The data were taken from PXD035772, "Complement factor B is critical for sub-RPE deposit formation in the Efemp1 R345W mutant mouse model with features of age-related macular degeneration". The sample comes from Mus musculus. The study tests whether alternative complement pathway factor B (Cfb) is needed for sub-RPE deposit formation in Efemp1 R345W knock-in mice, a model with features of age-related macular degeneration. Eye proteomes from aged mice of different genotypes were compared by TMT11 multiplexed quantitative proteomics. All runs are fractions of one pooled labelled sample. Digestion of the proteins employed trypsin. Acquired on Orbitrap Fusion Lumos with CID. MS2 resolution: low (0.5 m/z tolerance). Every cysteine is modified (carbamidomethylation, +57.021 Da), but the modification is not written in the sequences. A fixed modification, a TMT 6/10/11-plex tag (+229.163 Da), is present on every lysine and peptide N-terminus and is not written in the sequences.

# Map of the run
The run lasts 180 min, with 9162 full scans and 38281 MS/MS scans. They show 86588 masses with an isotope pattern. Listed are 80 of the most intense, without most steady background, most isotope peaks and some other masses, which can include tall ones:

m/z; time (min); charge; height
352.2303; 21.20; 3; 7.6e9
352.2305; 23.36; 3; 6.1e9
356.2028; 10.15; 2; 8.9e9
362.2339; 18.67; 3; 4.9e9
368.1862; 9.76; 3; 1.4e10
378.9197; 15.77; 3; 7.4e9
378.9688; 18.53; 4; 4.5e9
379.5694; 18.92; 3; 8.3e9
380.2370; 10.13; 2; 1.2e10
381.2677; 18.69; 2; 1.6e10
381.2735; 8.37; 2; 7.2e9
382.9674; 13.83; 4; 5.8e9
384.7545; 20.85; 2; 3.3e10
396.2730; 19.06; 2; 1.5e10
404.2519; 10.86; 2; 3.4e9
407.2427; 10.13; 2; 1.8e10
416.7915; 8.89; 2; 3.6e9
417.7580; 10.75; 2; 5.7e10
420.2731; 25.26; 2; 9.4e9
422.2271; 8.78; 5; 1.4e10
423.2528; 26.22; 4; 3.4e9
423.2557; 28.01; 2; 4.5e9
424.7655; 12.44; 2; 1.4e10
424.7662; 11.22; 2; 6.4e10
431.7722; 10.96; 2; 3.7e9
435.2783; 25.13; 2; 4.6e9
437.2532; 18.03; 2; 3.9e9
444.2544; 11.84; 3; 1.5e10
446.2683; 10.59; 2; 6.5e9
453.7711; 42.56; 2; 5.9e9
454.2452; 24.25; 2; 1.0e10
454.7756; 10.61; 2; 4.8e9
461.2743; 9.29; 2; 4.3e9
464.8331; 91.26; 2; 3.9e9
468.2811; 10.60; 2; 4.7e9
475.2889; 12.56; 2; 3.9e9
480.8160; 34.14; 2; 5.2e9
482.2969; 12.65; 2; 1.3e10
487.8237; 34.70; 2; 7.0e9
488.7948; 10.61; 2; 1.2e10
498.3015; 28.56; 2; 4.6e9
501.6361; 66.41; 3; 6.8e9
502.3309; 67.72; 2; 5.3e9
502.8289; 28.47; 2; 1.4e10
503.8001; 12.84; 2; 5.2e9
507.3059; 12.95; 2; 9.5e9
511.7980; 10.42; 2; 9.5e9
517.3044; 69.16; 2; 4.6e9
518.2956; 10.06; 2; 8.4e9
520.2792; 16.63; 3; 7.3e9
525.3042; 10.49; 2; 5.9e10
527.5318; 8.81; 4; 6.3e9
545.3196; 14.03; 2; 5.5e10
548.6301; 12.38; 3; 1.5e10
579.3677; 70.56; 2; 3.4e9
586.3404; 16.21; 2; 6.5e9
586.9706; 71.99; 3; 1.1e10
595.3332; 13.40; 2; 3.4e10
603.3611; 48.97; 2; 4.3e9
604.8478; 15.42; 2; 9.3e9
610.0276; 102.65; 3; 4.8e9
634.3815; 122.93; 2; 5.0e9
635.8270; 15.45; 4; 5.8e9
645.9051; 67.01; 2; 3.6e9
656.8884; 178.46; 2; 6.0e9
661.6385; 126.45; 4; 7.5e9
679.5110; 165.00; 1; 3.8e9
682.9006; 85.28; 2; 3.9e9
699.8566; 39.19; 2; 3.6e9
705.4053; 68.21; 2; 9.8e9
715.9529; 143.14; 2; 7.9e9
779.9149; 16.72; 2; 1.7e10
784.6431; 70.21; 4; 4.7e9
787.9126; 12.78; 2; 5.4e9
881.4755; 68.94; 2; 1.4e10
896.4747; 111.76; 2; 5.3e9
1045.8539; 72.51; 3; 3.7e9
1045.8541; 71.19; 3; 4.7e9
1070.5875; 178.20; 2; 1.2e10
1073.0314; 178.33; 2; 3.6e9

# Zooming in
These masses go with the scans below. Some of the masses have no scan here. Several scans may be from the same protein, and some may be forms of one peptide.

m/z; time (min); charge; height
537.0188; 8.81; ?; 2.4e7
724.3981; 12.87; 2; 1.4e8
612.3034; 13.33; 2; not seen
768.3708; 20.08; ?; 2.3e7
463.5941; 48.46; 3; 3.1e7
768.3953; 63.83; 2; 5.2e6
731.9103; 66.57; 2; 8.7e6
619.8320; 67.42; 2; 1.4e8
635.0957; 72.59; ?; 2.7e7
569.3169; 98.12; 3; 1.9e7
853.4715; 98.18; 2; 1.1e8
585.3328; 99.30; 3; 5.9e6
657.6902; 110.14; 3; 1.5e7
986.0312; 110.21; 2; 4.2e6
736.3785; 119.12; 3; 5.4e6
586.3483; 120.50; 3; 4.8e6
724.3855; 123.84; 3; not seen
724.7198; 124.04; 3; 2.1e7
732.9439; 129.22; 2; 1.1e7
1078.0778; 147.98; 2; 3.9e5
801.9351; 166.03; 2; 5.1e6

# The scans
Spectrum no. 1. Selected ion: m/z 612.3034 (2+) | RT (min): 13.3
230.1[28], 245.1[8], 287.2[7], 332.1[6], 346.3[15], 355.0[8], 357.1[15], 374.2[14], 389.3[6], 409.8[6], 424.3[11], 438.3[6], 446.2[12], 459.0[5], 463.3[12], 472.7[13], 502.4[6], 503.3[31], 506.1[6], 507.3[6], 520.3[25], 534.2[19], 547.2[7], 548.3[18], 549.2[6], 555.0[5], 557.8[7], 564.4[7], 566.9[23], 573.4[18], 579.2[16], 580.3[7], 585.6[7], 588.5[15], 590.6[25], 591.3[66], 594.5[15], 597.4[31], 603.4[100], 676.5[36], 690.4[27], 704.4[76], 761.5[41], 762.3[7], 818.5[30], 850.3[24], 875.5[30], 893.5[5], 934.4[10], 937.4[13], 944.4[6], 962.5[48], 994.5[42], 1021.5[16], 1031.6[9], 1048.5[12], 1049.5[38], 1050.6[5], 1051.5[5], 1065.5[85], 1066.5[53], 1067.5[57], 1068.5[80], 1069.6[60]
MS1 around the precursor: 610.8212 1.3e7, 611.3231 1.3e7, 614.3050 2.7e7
Ions assigned:
| m/z | ion |
|---|---|
| 463.3 | y5 |
| 520.3 | y6 |
| 690.4 | y8 |
| 850.3 | y9 |
| 937.4 | y10 |
| 287.2 | b1 |
| 374.2 | b2 |
| 534.2 | b3 |
| 591.3 | b4 |
| 704.4 | b5 |
| 761.5 | b6 |
| 818.5 | b7 |
| 875.5 | b8 |
| 962.5 | b9 |
| 1049.5 | b10 |
| 245.1 | y2-NH3 |
| 389.3 | y4-NH3 |
| 446.2 | y5-NH3 |
| 502.4 | y6-H2O |
| 573.4 | b4-H2O |
| 944.4 | b9-H2O |
| 346.3 | a2 |
| 603.4 | prec-H2O++ |
| 762.3 | b6 isotope |
| 1050.6 | b10 isotope |
Assignment: GSCGIGGGSSR - near certain, 99%

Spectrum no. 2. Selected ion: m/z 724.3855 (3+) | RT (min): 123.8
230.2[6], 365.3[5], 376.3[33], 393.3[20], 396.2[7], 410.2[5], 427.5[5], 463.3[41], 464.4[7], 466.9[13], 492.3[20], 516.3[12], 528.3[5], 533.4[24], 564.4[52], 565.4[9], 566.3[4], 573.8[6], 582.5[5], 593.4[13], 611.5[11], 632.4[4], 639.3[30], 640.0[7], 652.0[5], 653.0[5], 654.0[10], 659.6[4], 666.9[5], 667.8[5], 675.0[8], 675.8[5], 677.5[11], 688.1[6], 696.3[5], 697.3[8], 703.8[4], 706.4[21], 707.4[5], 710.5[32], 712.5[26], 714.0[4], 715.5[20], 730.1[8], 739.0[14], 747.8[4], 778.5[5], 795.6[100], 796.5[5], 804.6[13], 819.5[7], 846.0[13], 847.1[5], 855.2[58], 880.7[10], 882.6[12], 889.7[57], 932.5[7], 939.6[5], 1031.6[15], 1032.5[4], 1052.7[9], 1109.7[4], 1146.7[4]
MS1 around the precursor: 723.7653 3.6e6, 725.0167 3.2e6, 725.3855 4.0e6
Ions assigned:
| m/z | ion |
|---|---|
| 376.3 | y1 |
| 463.3 | y2 |
| 564.4 | y3 |
| 677.5 | y4 |
| 778.5 | y5 |
| 819.5 | b6 |
| 932.5 | b7 |
| 466.9 | b7++ |
| 1031.6 | b8 |
| 516.3 | b8++ |
| 1146.7 | b9 |
| 573.8 | b9++ |
| 654.0 | b10++ |
| 697.3 | b11++ |
| 804.6 | b13++ |
| 855.2 | b14++ |
| 611.5 | y9-H2O++ |
| 739.0 | b12-H2O++ |
| 795.6 | b13-H2O++ |
| 846.0 | b14-H2O++ |
| 889.7 | b15-H2O++ |
| 464.4 | y2 isotope |
| 565.4 | y3 isotope |
| 1032.5 | b8 isotope |
Assignment: AM[Oxidation]GSQVLVDCSTLTSK - near certain, 99%

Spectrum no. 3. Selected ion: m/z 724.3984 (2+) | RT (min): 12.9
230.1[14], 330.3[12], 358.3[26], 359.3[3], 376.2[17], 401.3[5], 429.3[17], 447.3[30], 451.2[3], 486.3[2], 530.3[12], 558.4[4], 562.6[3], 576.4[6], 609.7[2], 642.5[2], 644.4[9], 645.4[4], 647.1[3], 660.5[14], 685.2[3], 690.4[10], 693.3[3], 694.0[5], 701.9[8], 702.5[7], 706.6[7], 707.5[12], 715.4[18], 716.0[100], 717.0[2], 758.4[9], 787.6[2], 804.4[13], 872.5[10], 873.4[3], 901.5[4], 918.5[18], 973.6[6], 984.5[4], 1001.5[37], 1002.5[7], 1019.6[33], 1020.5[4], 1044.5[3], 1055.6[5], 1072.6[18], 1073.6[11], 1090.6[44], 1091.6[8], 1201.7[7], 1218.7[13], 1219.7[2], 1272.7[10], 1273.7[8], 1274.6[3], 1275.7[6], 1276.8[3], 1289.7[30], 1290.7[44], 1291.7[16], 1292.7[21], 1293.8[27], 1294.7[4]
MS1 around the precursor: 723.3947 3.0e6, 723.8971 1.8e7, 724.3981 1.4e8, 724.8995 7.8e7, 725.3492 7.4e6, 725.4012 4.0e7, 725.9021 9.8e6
Ions assigned:
| m/z | ion |
|---|---|
| 376.2 | y1 |
| 447.3 | y2 |
| 576.4 | y3 |
| 690.4 | y4 |
| 804.4 | y5 |
| 918.5 | y6 |
| 1019.6 | y7 |
| 1090.6 | y8 |
| 358.3 | b1 |
| 429.3 | b2 |
| 530.3 | b3 |
| 644.4 | b4 |
| 758.4 | b5 |
| 872.5 | b6 |
| 1001.5 | b7 |
| 1072.6 | b8 |
| 558.4 | y3-H2O |
| 901.5 | y6-NH3 |
| 984.5 | b7-NH3 |
| 1055.6 | b8-NH3 |
| 330.3 | a1 |
| 401.3 | a2 |
| 973.6 | a7 |
| 1044.5 | a8 |
| 715.4 | prec-H2O++ |
| 645.4 | b4 isotope |
| 873.4 | b6 isotope |
| 1020.5 | y7 isotope |
| 1091.6 | y8 isotope |
Assignment: QATNNNEAK - near certain, 99%

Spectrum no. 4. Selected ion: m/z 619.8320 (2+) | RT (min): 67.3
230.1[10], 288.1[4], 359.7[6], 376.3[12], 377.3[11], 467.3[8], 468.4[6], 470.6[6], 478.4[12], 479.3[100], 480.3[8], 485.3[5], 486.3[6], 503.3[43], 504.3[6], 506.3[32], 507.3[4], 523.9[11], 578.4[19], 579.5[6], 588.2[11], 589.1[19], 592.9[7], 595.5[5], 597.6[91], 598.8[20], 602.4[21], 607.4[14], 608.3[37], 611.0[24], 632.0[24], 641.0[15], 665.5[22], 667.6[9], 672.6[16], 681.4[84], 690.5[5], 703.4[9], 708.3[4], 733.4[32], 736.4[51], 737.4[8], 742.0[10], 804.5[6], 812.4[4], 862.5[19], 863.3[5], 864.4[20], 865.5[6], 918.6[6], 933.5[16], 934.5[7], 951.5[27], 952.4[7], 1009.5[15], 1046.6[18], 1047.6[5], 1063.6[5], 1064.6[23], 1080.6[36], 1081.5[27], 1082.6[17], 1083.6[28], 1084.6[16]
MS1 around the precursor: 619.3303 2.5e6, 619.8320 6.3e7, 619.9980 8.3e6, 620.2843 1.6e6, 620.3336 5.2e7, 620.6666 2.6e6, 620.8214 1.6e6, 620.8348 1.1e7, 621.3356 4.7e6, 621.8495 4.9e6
Ions assigned:
| m/z | ion |
|---|---|
| 288.1 | y2 |
| 503.3 | y4 |
| 733.4 | y6 |
| 862.5 | y7 |
| 377.3 | b1 |
| 506.3 | b2 |
| 607.4 | b3 |
| 736.4 | b4 |
| 864.4 | b5 |
| 951.5 | b6 |
| 1064.6 | b7 |
| 485.3 | y4-H2O |
| 486.3 | y4-NH3 |
| 933.5 | b6-H2O |
| 1046.6 | b7-H2O |
| 708.3 | a4 |
| 611.0 | prec-H2O++ |
| 504.3 | y4 isotope |
| 507.3 | b2 isotope |
| 737.4 | b4 isotope |
| 863.3 | y7 isotope |
| 865.5 | b5 isotope |
| 952.4 | b6 isotope |
Assignment: FETEQSLR - near certain, 99%

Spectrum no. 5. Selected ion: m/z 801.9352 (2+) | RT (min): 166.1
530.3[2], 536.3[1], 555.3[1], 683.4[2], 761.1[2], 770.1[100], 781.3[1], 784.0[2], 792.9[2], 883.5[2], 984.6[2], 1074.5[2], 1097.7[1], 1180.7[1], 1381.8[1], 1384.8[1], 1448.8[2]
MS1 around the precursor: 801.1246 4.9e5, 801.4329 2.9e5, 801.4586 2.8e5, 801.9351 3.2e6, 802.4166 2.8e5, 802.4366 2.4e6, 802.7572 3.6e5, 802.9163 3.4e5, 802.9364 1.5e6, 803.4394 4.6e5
Ions assigned:
| m/z | ion |
|---|---|
| 536.3 | y2 |
| 683.4 | y3 |
| 883.5 | y5 |
| 984.6 | y6 |
| 1097.7 | y7 |
| 792.9 | prec-H2O++ |
Assignment: EM[Oxidation]ITSLFCK - very likely, 90%

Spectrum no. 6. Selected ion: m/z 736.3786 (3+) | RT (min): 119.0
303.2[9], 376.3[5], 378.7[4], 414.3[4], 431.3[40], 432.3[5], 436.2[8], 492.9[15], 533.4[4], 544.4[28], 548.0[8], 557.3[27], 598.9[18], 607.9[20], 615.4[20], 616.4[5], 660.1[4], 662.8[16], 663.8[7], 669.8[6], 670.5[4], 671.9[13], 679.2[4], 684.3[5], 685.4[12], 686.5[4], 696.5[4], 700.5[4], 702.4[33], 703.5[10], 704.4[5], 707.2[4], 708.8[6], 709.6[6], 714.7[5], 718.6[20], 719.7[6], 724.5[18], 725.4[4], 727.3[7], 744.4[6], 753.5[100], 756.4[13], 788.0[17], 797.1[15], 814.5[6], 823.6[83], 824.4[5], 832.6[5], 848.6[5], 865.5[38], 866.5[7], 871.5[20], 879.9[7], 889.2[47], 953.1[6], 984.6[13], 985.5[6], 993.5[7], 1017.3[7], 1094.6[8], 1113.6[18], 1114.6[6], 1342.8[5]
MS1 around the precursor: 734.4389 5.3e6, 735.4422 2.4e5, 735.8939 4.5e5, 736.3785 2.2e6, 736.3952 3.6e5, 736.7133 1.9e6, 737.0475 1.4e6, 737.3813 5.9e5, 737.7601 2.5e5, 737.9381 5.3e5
Ions assigned:
| m/z | ion |
|---|---|
| 303.2 | y2 |
| 431.3 | y3 |
| 544.4 | y4 |
| 615.4 | y5 |
| 702.4 | y6 |
| 865.5 | y7 |
| 993.5 | y8 |
| 1094.6 | y9 |
| 548.0 | y9++ |
| 685.4 | b5 |
| 756.4 | b6 |
| 871.5 | b7 |
| 436.2 | b7++ |
| 984.6 | b8 |
| 492.9 | b8++ |
| 1113.6 | b9 |
| 607.9 | b10++ |
| 1342.8 | b11 |
| 671.9 | b11++ |
| 753.5 | b12++ |
| 797.1 | b13++ |
| 832.6 | b14++ |
| 889.2 | b15++ |
| 953.1 | b16++ |
| 414.3 | y3-NH3 |
| 684.3 | y6-H2O |
| 848.6 | y7-NH3 |
| 598.9 | b10-H2O++ |
| 662.8 | b11-H2O++ |
| 788.0 | b13-H2O++ |
| 823.6 | b14-H2O++ |
| 557.3 | b4 or b9++ |
| 432.3 | y3 isotope |
| 616.4 | y5 isotope |
| 686.5 | b5 isotope |
| 703.5 | y6 isotope |
| 866.5 | y7 isotope |
| 985.5 | b8 isotope |
| 1114.6 | b9 isotope |
Assignment: AGQAQADLETQYSALQQR - near certain, 99%

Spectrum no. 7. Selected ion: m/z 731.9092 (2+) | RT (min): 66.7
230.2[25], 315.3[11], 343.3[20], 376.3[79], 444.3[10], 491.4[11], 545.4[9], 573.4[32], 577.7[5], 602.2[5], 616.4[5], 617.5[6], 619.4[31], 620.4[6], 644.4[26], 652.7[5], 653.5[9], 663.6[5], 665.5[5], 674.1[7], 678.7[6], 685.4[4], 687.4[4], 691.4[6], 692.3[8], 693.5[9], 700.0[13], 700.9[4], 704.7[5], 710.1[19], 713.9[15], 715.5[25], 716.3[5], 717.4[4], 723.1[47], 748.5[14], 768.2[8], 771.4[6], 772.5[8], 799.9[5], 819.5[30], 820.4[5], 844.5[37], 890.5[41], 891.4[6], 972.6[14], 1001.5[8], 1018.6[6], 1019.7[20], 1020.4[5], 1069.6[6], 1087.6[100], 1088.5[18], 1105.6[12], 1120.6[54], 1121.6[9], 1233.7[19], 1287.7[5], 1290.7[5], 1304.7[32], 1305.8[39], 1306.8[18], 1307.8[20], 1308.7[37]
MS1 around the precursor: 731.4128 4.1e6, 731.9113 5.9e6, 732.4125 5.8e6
Ions assigned:
| m/z | ion |
|---|---|
| 376.3 | y1 |
| 491.4 | y2 |
| 619.4 | y3 |
| 748.5 | y4 |
| 819.5 | y5 |
| 890.5 | y6 |
| 1019.7 | y7 |
| 1120.6 | y8 |
| 343.3 | b1 |
| 444.3 | b2 |
| 573.4 | b3 |
| 644.4 | b4 |
| 715.5 | b5 |
| 844.5 | b6 |
| 972.6 | b7 |
| 1087.6 | b8 |
| 1001.5 | y7-H2O |
| 1069.6 | b8-H2O |
| 315.3 | a1 |
| 545.4 | a3 |
| 616.4 | a4 |
| 687.4 | a5 |
| 723.1 | prec-H2O++ |
| 620.4 | y3 isotope |
| 716.3 | b5 isotope |
| 820.4 | y5 isotope |
| 891.4 | y6 isotope |
| 1088.5 | b8 isotope |
| 1121.6 | y8 isotope |
Assignment: LTEAAEQN[Deamidated]K - near certain, 99%

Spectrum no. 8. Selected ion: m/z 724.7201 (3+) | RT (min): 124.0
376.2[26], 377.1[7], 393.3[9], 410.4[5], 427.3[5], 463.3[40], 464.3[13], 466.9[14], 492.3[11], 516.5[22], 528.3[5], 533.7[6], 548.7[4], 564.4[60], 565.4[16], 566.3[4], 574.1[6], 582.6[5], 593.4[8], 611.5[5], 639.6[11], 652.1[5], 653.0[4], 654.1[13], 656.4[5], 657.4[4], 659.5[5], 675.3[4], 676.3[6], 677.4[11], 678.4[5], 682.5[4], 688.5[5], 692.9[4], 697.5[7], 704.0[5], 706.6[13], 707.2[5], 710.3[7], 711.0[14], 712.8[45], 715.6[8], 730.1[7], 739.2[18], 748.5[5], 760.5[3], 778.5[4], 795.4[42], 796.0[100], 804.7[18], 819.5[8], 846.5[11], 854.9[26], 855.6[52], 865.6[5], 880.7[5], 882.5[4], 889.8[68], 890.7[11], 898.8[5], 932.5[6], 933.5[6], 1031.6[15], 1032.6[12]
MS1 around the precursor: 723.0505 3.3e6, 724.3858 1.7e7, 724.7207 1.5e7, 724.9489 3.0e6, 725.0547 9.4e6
Ions assigned:
| m/z | ion |
|---|---|
| 376.2 | y1 |
| 463.3 | y2 |
| 564.4 | y3 |
| 677.4 | y4 |
| 778.5 | y5 |
| 865.6 | y6 |
| 819.5 | b6 |
| 932.5 | b7 |
| 466.9 | b7++ |
| 1031.6 | b8 |
| 516.5 | b8++ |
| 654.1 | b10++ |
| 804.7 | b13++ |
| 854.9 | b14++ |
| 760.5 | y5-H2O |
| 795.4 | b13-H2O++ |
| 377.1 | y1 isotope |
| 464.3 | y2 isotope |
| 565.4 | y3 isotope |
| 678.4 | y4 isotope |
| 1032.6 | b8 isotope |
Assignment: AM[Oxidation]GSQVLVDCSTLTSK with an M+1 precursor - near certain, 99%

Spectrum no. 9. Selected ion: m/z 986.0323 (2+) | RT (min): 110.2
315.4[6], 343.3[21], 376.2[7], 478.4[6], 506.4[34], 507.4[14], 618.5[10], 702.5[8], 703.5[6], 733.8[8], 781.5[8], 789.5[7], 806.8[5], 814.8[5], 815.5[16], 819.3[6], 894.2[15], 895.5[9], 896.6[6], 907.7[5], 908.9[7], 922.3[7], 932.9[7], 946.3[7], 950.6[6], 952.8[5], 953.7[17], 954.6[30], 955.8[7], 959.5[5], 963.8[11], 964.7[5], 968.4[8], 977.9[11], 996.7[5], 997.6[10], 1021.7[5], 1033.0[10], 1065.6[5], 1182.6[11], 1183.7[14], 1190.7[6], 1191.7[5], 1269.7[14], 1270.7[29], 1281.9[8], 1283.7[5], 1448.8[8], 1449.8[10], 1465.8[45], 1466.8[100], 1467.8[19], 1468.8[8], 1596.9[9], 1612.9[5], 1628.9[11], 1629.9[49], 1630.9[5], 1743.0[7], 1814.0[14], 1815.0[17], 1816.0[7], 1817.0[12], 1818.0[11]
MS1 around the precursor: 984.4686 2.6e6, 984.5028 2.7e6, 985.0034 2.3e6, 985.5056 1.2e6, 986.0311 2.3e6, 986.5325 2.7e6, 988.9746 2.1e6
Ions assigned:
| m/z | ion |
|---|---|
| 376.2 | y1 |
| 618.5 | y3 |
| 781.5 | y4 |
| 895.5 | y5 |
| 996.7 | y6 |
| 1182.6 | y8 |
| 1269.7 | y9 |
| 1465.8 | y11 |
| 1628.9 | y12 |
| 343.3 | b1 |
| 506.4 | b2 |
| 702.5 | b4 |
| 789.5 | b5 |
| 1190.7 | b9 |
| 1467.8 | b11 |
| 1448.8 | y11-NH3 |
| 1449.8 | b11-H2O |
| 315.4 | a1 |
| 478.4 | a2 |
| 977.9 | prec-NH3++ |
| 507.4 | b2 isotope |
| 896.6 | y5 isotope |
| 1191.7 | b9 isotope |
| 1468.8 | b11 isotope |
Assignment: IYPVSGETNYNQK - near certain, 99%

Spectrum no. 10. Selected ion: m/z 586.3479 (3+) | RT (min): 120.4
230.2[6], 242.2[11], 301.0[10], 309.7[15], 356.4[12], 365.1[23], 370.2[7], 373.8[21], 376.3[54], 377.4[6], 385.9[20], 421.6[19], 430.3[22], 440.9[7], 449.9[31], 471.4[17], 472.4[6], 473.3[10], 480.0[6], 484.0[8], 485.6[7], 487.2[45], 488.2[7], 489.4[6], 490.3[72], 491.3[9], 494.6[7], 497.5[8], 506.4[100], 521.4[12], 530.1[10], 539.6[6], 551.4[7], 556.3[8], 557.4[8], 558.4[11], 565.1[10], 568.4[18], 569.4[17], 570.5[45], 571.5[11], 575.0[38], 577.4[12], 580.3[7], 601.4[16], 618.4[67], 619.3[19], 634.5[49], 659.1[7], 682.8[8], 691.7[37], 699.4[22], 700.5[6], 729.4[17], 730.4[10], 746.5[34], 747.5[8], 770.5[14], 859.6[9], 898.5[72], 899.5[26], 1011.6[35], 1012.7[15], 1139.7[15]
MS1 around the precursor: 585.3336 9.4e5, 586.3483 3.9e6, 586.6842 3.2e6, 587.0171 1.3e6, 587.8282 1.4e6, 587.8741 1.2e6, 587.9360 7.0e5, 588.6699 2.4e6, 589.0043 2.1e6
Ions assigned:
| m/z | ion |
|---|---|
| 376.3 | y1 |
| 490.3 | y2 |
| 618.4 | y3 |
| 309.7 | y3++ |
| 746.5 | y4 |
| 373.8 | y4++ |
| 859.6 | y5 |
| 430.3 | y5++ |
| 494.6 | y6++ |
| 530.1 | y7++ |
| 471.4 | b2 |
| 699.4 | b4 |
| 770.5 | b5 |
| 385.9 | b5++ |
| 898.5 | b6 |
| 449.9 | b6++ |
| 1011.6 | b7 |
| 506.4 | b7++ |
| 1139.7 | b8 |
| 570.5 | b8++ |
| 634.5 | b9++ |
| 691.7 | b10++ |
| 473.3 | y2-NH3 |
| 601.4 | y3-NH3 |
| 729.4 | y4-NH3 |
| 440.9 | b6-H2O++ |
| 497.5 | b7-H2O++ |
| 377.4 | y1 isotope |
| 491.3 | y2 isotope |
| 619.3 | y3 isotope |
| 730.4 | y4-NH3 isotope |
| 747.5 | y4 isotope |
| 899.5 | b6 isotope |
| 1012.7 | b7 isotope |
Assignment: QLLDAQLQQNK - near certain, 99%

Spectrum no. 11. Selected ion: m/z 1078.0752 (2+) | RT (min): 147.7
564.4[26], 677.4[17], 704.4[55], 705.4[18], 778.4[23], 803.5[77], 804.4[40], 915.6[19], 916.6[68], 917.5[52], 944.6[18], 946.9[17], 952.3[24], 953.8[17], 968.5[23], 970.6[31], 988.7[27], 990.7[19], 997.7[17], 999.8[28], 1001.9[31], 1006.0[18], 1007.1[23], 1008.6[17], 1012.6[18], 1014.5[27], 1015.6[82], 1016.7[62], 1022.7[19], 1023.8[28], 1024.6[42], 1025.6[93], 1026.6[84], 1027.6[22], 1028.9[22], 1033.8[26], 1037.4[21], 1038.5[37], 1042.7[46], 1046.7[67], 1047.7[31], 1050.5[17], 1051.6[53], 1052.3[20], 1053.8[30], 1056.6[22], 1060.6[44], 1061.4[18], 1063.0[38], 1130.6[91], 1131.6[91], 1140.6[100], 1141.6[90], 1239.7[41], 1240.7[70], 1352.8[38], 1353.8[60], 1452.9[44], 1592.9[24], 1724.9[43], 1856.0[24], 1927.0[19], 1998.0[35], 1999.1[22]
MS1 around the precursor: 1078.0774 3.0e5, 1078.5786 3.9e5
Compared with scan 2, this peptide measures about 16.00 Da lighter. Recurring here: scan 2's y3, y4 and y5. Shifted by that mass: scan 2's b6 to 803.5, b7 to 916.6, b8 to 1015.6, b9 to 1130.6.
Ions assigned:
| m/z | ion |
|---|---|
| 564.4 | y3 |
| 677.4 | y4 |
| 778.4 | y5 |
| 1025.6 | y7 |
| 1140.6 | y8 |
| 1239.7 | y9 |
| 1352.8 | y10 |
| 704.4 | b5 |
| 803.5 | b6 |
| 916.6 | b7 |
| 1015.6 | b8 |
| 1130.6 | b9 |
| 1008.6 | y7-NH3 |
| 997.7 | b8-H2O |
| 705.4 | b5 isotope |
| 804.4 | b6 isotope |
| 1016.7 | b8 isotope |
| 1141.6 | y8 isotope |
Assignment: AMGSQVLVDCSTLTSK - near certain, 99%

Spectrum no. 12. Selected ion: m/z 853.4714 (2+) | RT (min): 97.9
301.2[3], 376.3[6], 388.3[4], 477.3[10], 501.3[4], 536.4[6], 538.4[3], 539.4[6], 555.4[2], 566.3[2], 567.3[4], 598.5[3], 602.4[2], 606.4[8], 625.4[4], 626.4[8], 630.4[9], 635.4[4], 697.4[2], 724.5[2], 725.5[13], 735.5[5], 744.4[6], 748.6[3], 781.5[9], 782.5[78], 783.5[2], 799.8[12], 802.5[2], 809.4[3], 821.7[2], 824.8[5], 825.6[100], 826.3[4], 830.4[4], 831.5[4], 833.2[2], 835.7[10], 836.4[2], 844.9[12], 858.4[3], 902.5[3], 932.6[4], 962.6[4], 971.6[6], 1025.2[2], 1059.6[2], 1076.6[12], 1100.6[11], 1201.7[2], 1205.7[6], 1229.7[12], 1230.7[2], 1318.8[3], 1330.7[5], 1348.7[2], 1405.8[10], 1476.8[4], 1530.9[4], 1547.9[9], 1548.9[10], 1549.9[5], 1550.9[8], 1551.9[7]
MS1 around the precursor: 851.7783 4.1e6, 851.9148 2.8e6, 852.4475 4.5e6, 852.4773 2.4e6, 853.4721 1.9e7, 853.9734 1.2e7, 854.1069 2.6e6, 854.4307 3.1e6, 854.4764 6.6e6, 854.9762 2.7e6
Ions assigned:
| m/z | ion |
|---|---|
| 376.3 | y1 |
| 477.3 | y2 |
| 606.4 | y3 |
| 735.5 | y4 |
| 962.6 | y6 |
| 1076.6 | y7 |
| 1205.7 | y8 |
| 1318.8 | y9 |
| 1405.8 | y10 |
| 301.2 | b1 |
| 388.3 | b2 |
| 501.3 | b3 |
| 630.4 | b4 |
| 744.4 | b5 |
| 858.4 | b6 |
| 971.6 | b7 |
| 1100.6 | b8 |
| 1229.7 | b9 |
| 1330.7 | b10 |
| 831.5 | y5-NH3 |
| 1059.6 | y7-NH3 |
| 602.4 | a4 |
| 1201.7 | a9 |
| 1230.7 | b9 isotope |
Assignment: ASLENNLEETK - near certain, 99%

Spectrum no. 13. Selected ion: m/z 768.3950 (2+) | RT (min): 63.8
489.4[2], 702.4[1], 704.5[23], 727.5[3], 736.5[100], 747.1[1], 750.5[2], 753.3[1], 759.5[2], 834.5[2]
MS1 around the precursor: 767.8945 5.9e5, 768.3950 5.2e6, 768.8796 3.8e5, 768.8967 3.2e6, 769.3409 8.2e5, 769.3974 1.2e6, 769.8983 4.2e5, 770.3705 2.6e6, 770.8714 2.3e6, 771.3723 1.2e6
Ions assigned: no ion series assigned
Assignment: SM[Oxidation]M[Oxidation]YSGELK - toss-up, 60%; alternatively something else - toss-up, 40%

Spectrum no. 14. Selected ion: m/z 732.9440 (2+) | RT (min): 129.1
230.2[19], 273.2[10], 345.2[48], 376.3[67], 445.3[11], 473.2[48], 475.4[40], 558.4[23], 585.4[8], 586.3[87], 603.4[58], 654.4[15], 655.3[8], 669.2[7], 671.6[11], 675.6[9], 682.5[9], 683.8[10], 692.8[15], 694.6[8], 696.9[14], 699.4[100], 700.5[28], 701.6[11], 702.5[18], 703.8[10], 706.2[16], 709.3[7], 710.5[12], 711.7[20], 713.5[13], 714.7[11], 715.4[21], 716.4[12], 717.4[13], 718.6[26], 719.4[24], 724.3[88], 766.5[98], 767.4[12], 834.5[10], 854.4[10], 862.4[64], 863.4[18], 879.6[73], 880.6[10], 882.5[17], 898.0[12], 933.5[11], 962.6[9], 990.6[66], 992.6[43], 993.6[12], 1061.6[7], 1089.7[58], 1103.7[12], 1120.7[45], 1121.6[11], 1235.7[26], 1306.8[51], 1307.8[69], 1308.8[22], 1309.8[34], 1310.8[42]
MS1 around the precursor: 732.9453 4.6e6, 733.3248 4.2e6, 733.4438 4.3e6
Ions assigned:
| m/z | ion |
|---|---|
| 376.3 | y1 |
| 475.4 | y2 |
| 603.4 | y3 |
| 766.5 | y4 |
| 879.6 | y5 |
| 992.6 | y6 |
| 1120.7 | y7 |
| 345.2 | b1 |
| 473.2 | b2 |
| 586.3 | b3 |
| 699.4 | b4 |
| 862.4 | b5 |
| 990.6 | b6 |
| 1089.7 | b7 |
| 585.4 | y3-H2O |
| 1103.7 | y7-NH3 |
| 682.5 | b4-NH3 |
| 445.3 | a2 |
| 558.4 | a3 |
| 834.5 | a5 |
| 1061.6 | a7 |
| 724.3 | prec-H2O++ |
| 700.5 | b4 isotope |
| 767.4 | y4 isotope |
| 863.4 | b5 isotope |
| 880.6 | y5 isotope |
| 993.6 | y6 isotope |
| 1121.6 | y7 isotope |
Assignment: DQLLYQVK - near certain, 99%

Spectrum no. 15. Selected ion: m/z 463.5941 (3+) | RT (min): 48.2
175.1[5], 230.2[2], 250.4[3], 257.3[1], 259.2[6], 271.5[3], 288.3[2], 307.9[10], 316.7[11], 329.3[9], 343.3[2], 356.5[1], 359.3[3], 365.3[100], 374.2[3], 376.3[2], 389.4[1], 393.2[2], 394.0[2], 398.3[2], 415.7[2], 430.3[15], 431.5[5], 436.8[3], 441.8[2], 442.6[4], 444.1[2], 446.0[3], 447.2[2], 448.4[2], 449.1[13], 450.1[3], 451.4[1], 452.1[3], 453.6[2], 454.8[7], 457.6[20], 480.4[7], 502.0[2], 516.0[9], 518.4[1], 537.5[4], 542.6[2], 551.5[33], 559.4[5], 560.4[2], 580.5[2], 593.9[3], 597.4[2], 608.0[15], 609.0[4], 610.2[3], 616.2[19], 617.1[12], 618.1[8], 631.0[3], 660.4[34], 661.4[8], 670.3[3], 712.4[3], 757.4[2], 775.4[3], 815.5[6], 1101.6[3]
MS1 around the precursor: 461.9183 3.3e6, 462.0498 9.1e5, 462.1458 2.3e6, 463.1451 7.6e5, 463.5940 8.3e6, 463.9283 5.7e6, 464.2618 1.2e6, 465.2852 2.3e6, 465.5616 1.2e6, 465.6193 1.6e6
Ions assigned:
| m/z | ion |
|---|---|
| 175.1 | y1 |
| 359.3 | y3 |
| 430.3 | y4 |
| 559.4 | y5 |
| 660.4 | y6 |
| 775.4 | y7 |
| 446.0 | y8++ |
| 250.4 | b2++ |
| 307.9 | b3++ |
| 365.3 | b4++ |
| 480.4 | b6++ |
| 516.0 | b7++ |
| 1101.6 | b8 |
| 551.5 | b8++ |
| 608.0 | b9++ |
| 757.4 | y7-H2O |
| 597.4 | b3-NH3 |
| 712.4 | b4-NH3 |
| 457.6 | prec-H2O+++ |
| 431.5 | y4 isotope |
| 560.4 | y5 isotope |
| 661.4 | y6 isotope |
Assignment: LRDDTEAAIR - near certain, 99%

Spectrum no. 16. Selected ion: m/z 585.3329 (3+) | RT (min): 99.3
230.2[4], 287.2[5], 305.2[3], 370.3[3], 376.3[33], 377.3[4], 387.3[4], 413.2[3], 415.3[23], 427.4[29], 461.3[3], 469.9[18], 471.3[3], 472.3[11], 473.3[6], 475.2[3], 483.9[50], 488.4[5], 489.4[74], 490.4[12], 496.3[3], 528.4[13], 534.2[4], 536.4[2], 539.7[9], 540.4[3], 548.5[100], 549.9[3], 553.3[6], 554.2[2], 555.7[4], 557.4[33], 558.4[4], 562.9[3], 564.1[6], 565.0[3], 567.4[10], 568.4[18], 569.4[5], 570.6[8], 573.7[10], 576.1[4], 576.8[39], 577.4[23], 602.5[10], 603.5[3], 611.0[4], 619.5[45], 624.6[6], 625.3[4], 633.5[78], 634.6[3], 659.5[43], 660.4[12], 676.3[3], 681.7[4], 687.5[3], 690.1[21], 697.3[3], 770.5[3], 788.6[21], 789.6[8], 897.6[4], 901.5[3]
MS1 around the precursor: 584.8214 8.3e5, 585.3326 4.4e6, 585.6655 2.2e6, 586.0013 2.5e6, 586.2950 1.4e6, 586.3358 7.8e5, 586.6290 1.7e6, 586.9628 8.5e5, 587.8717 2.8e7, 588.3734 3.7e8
Ions assigned:
| m/z | ion |
|---|---|
| 376.3 | y1 |
| 489.4 | y2 |
| 602.5 | y3 |
| 659.5 | y4 |
| 788.6 | y5 |
| 496.3 | b2 |
| 625.3 | b3 |
| 427.4 | b5++ |
| 483.9 | b6++ |
| 548.5 | b7++ |
| 576.8 | b8++ |
| 633.5 | b9++ |
| 690.1 | b10++ |
| 472.3 | y2-NH3 |
| 377.3 | y1 isotope |
| 490.4 | y2 isotope |
| 603.5 | y3 isotope |
| 660.4 | y4 isotope |
| 789.6 | y5 isotope |
Assignment: EHENNLEGIIK - near certain, 99%

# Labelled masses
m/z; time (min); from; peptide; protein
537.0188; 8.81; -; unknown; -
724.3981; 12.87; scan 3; QATNNNEAK; Rdh10
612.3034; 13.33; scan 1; GSCGIGGGSSR; Krt14 (or a close relative)
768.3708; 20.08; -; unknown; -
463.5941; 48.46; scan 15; LRDDTEAAIR; Nefm
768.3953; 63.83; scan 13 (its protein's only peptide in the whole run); SM[Oxidation]M[Oxidation]YSGELK (uncertain); Impdh1, if the peptide is right (rests on one peptide)
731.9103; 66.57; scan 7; LTEAAEQN[Deamidated]K; Nefm
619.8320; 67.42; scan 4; FETEQSLR; Krt14 (or a close relative)
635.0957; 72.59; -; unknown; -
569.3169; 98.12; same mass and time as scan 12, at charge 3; ASLENNLEETK; Krt14 (or a close relative)
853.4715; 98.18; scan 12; ASLENNLEETK; Krt14 (or a close relative)
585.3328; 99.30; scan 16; EHENNLEGIIK; Golgb1
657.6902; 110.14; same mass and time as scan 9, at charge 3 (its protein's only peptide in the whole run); IYPVSGETNYNQK; Ighv1-11 (rests on one peptide)
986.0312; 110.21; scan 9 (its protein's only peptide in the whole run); IYPVSGETNYNQK; Ighv1-11 (rests on one peptide)
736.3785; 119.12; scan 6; AGQAQADLETQYSALQQR; Golgb1
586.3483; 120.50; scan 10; QLLDAQLQQNK; Golgb1
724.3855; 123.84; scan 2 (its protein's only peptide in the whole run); AM[Oxidation]GSQVLVDCSTLTSK; Tacstd2 (rests on one peptide)
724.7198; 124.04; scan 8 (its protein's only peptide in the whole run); AM[Oxidation]GSQVLVDCSTLTSK with an M+1 precursor; Tacstd2 (rests on one peptide)
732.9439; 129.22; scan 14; DQLLYQVK; Golgb1
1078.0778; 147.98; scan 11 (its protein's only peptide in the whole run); AMGSQVLVDCSTLTSK; Tacstd2 (rests on one peptide)
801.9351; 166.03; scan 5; EM[Oxidation]ITSLFCK; Ryr1

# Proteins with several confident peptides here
- Scans 1, 4 and 12: 3 peptides of Keratin, type I cytoskeletal 14 (Krt14, Q61781). These scans cover residues 16-26, 210-217 and 359-369 of its 484 residues. 1 of the peptides could also come from a close relative.
- Scans 6, 10, 14 and 16: 4 peptides of Golgb1 protein (Golgb1, B2RWW2). These scans cover residues 360-377, 748-755, 2321-2331 and 2541-2551 of its 3238 residues.
- Scans 7 and 15: 2 peptides of Neurofilament medium polypeptide (Nefm, P08553). These scans cover residues 193-202 and 297-305 of its 848 residues.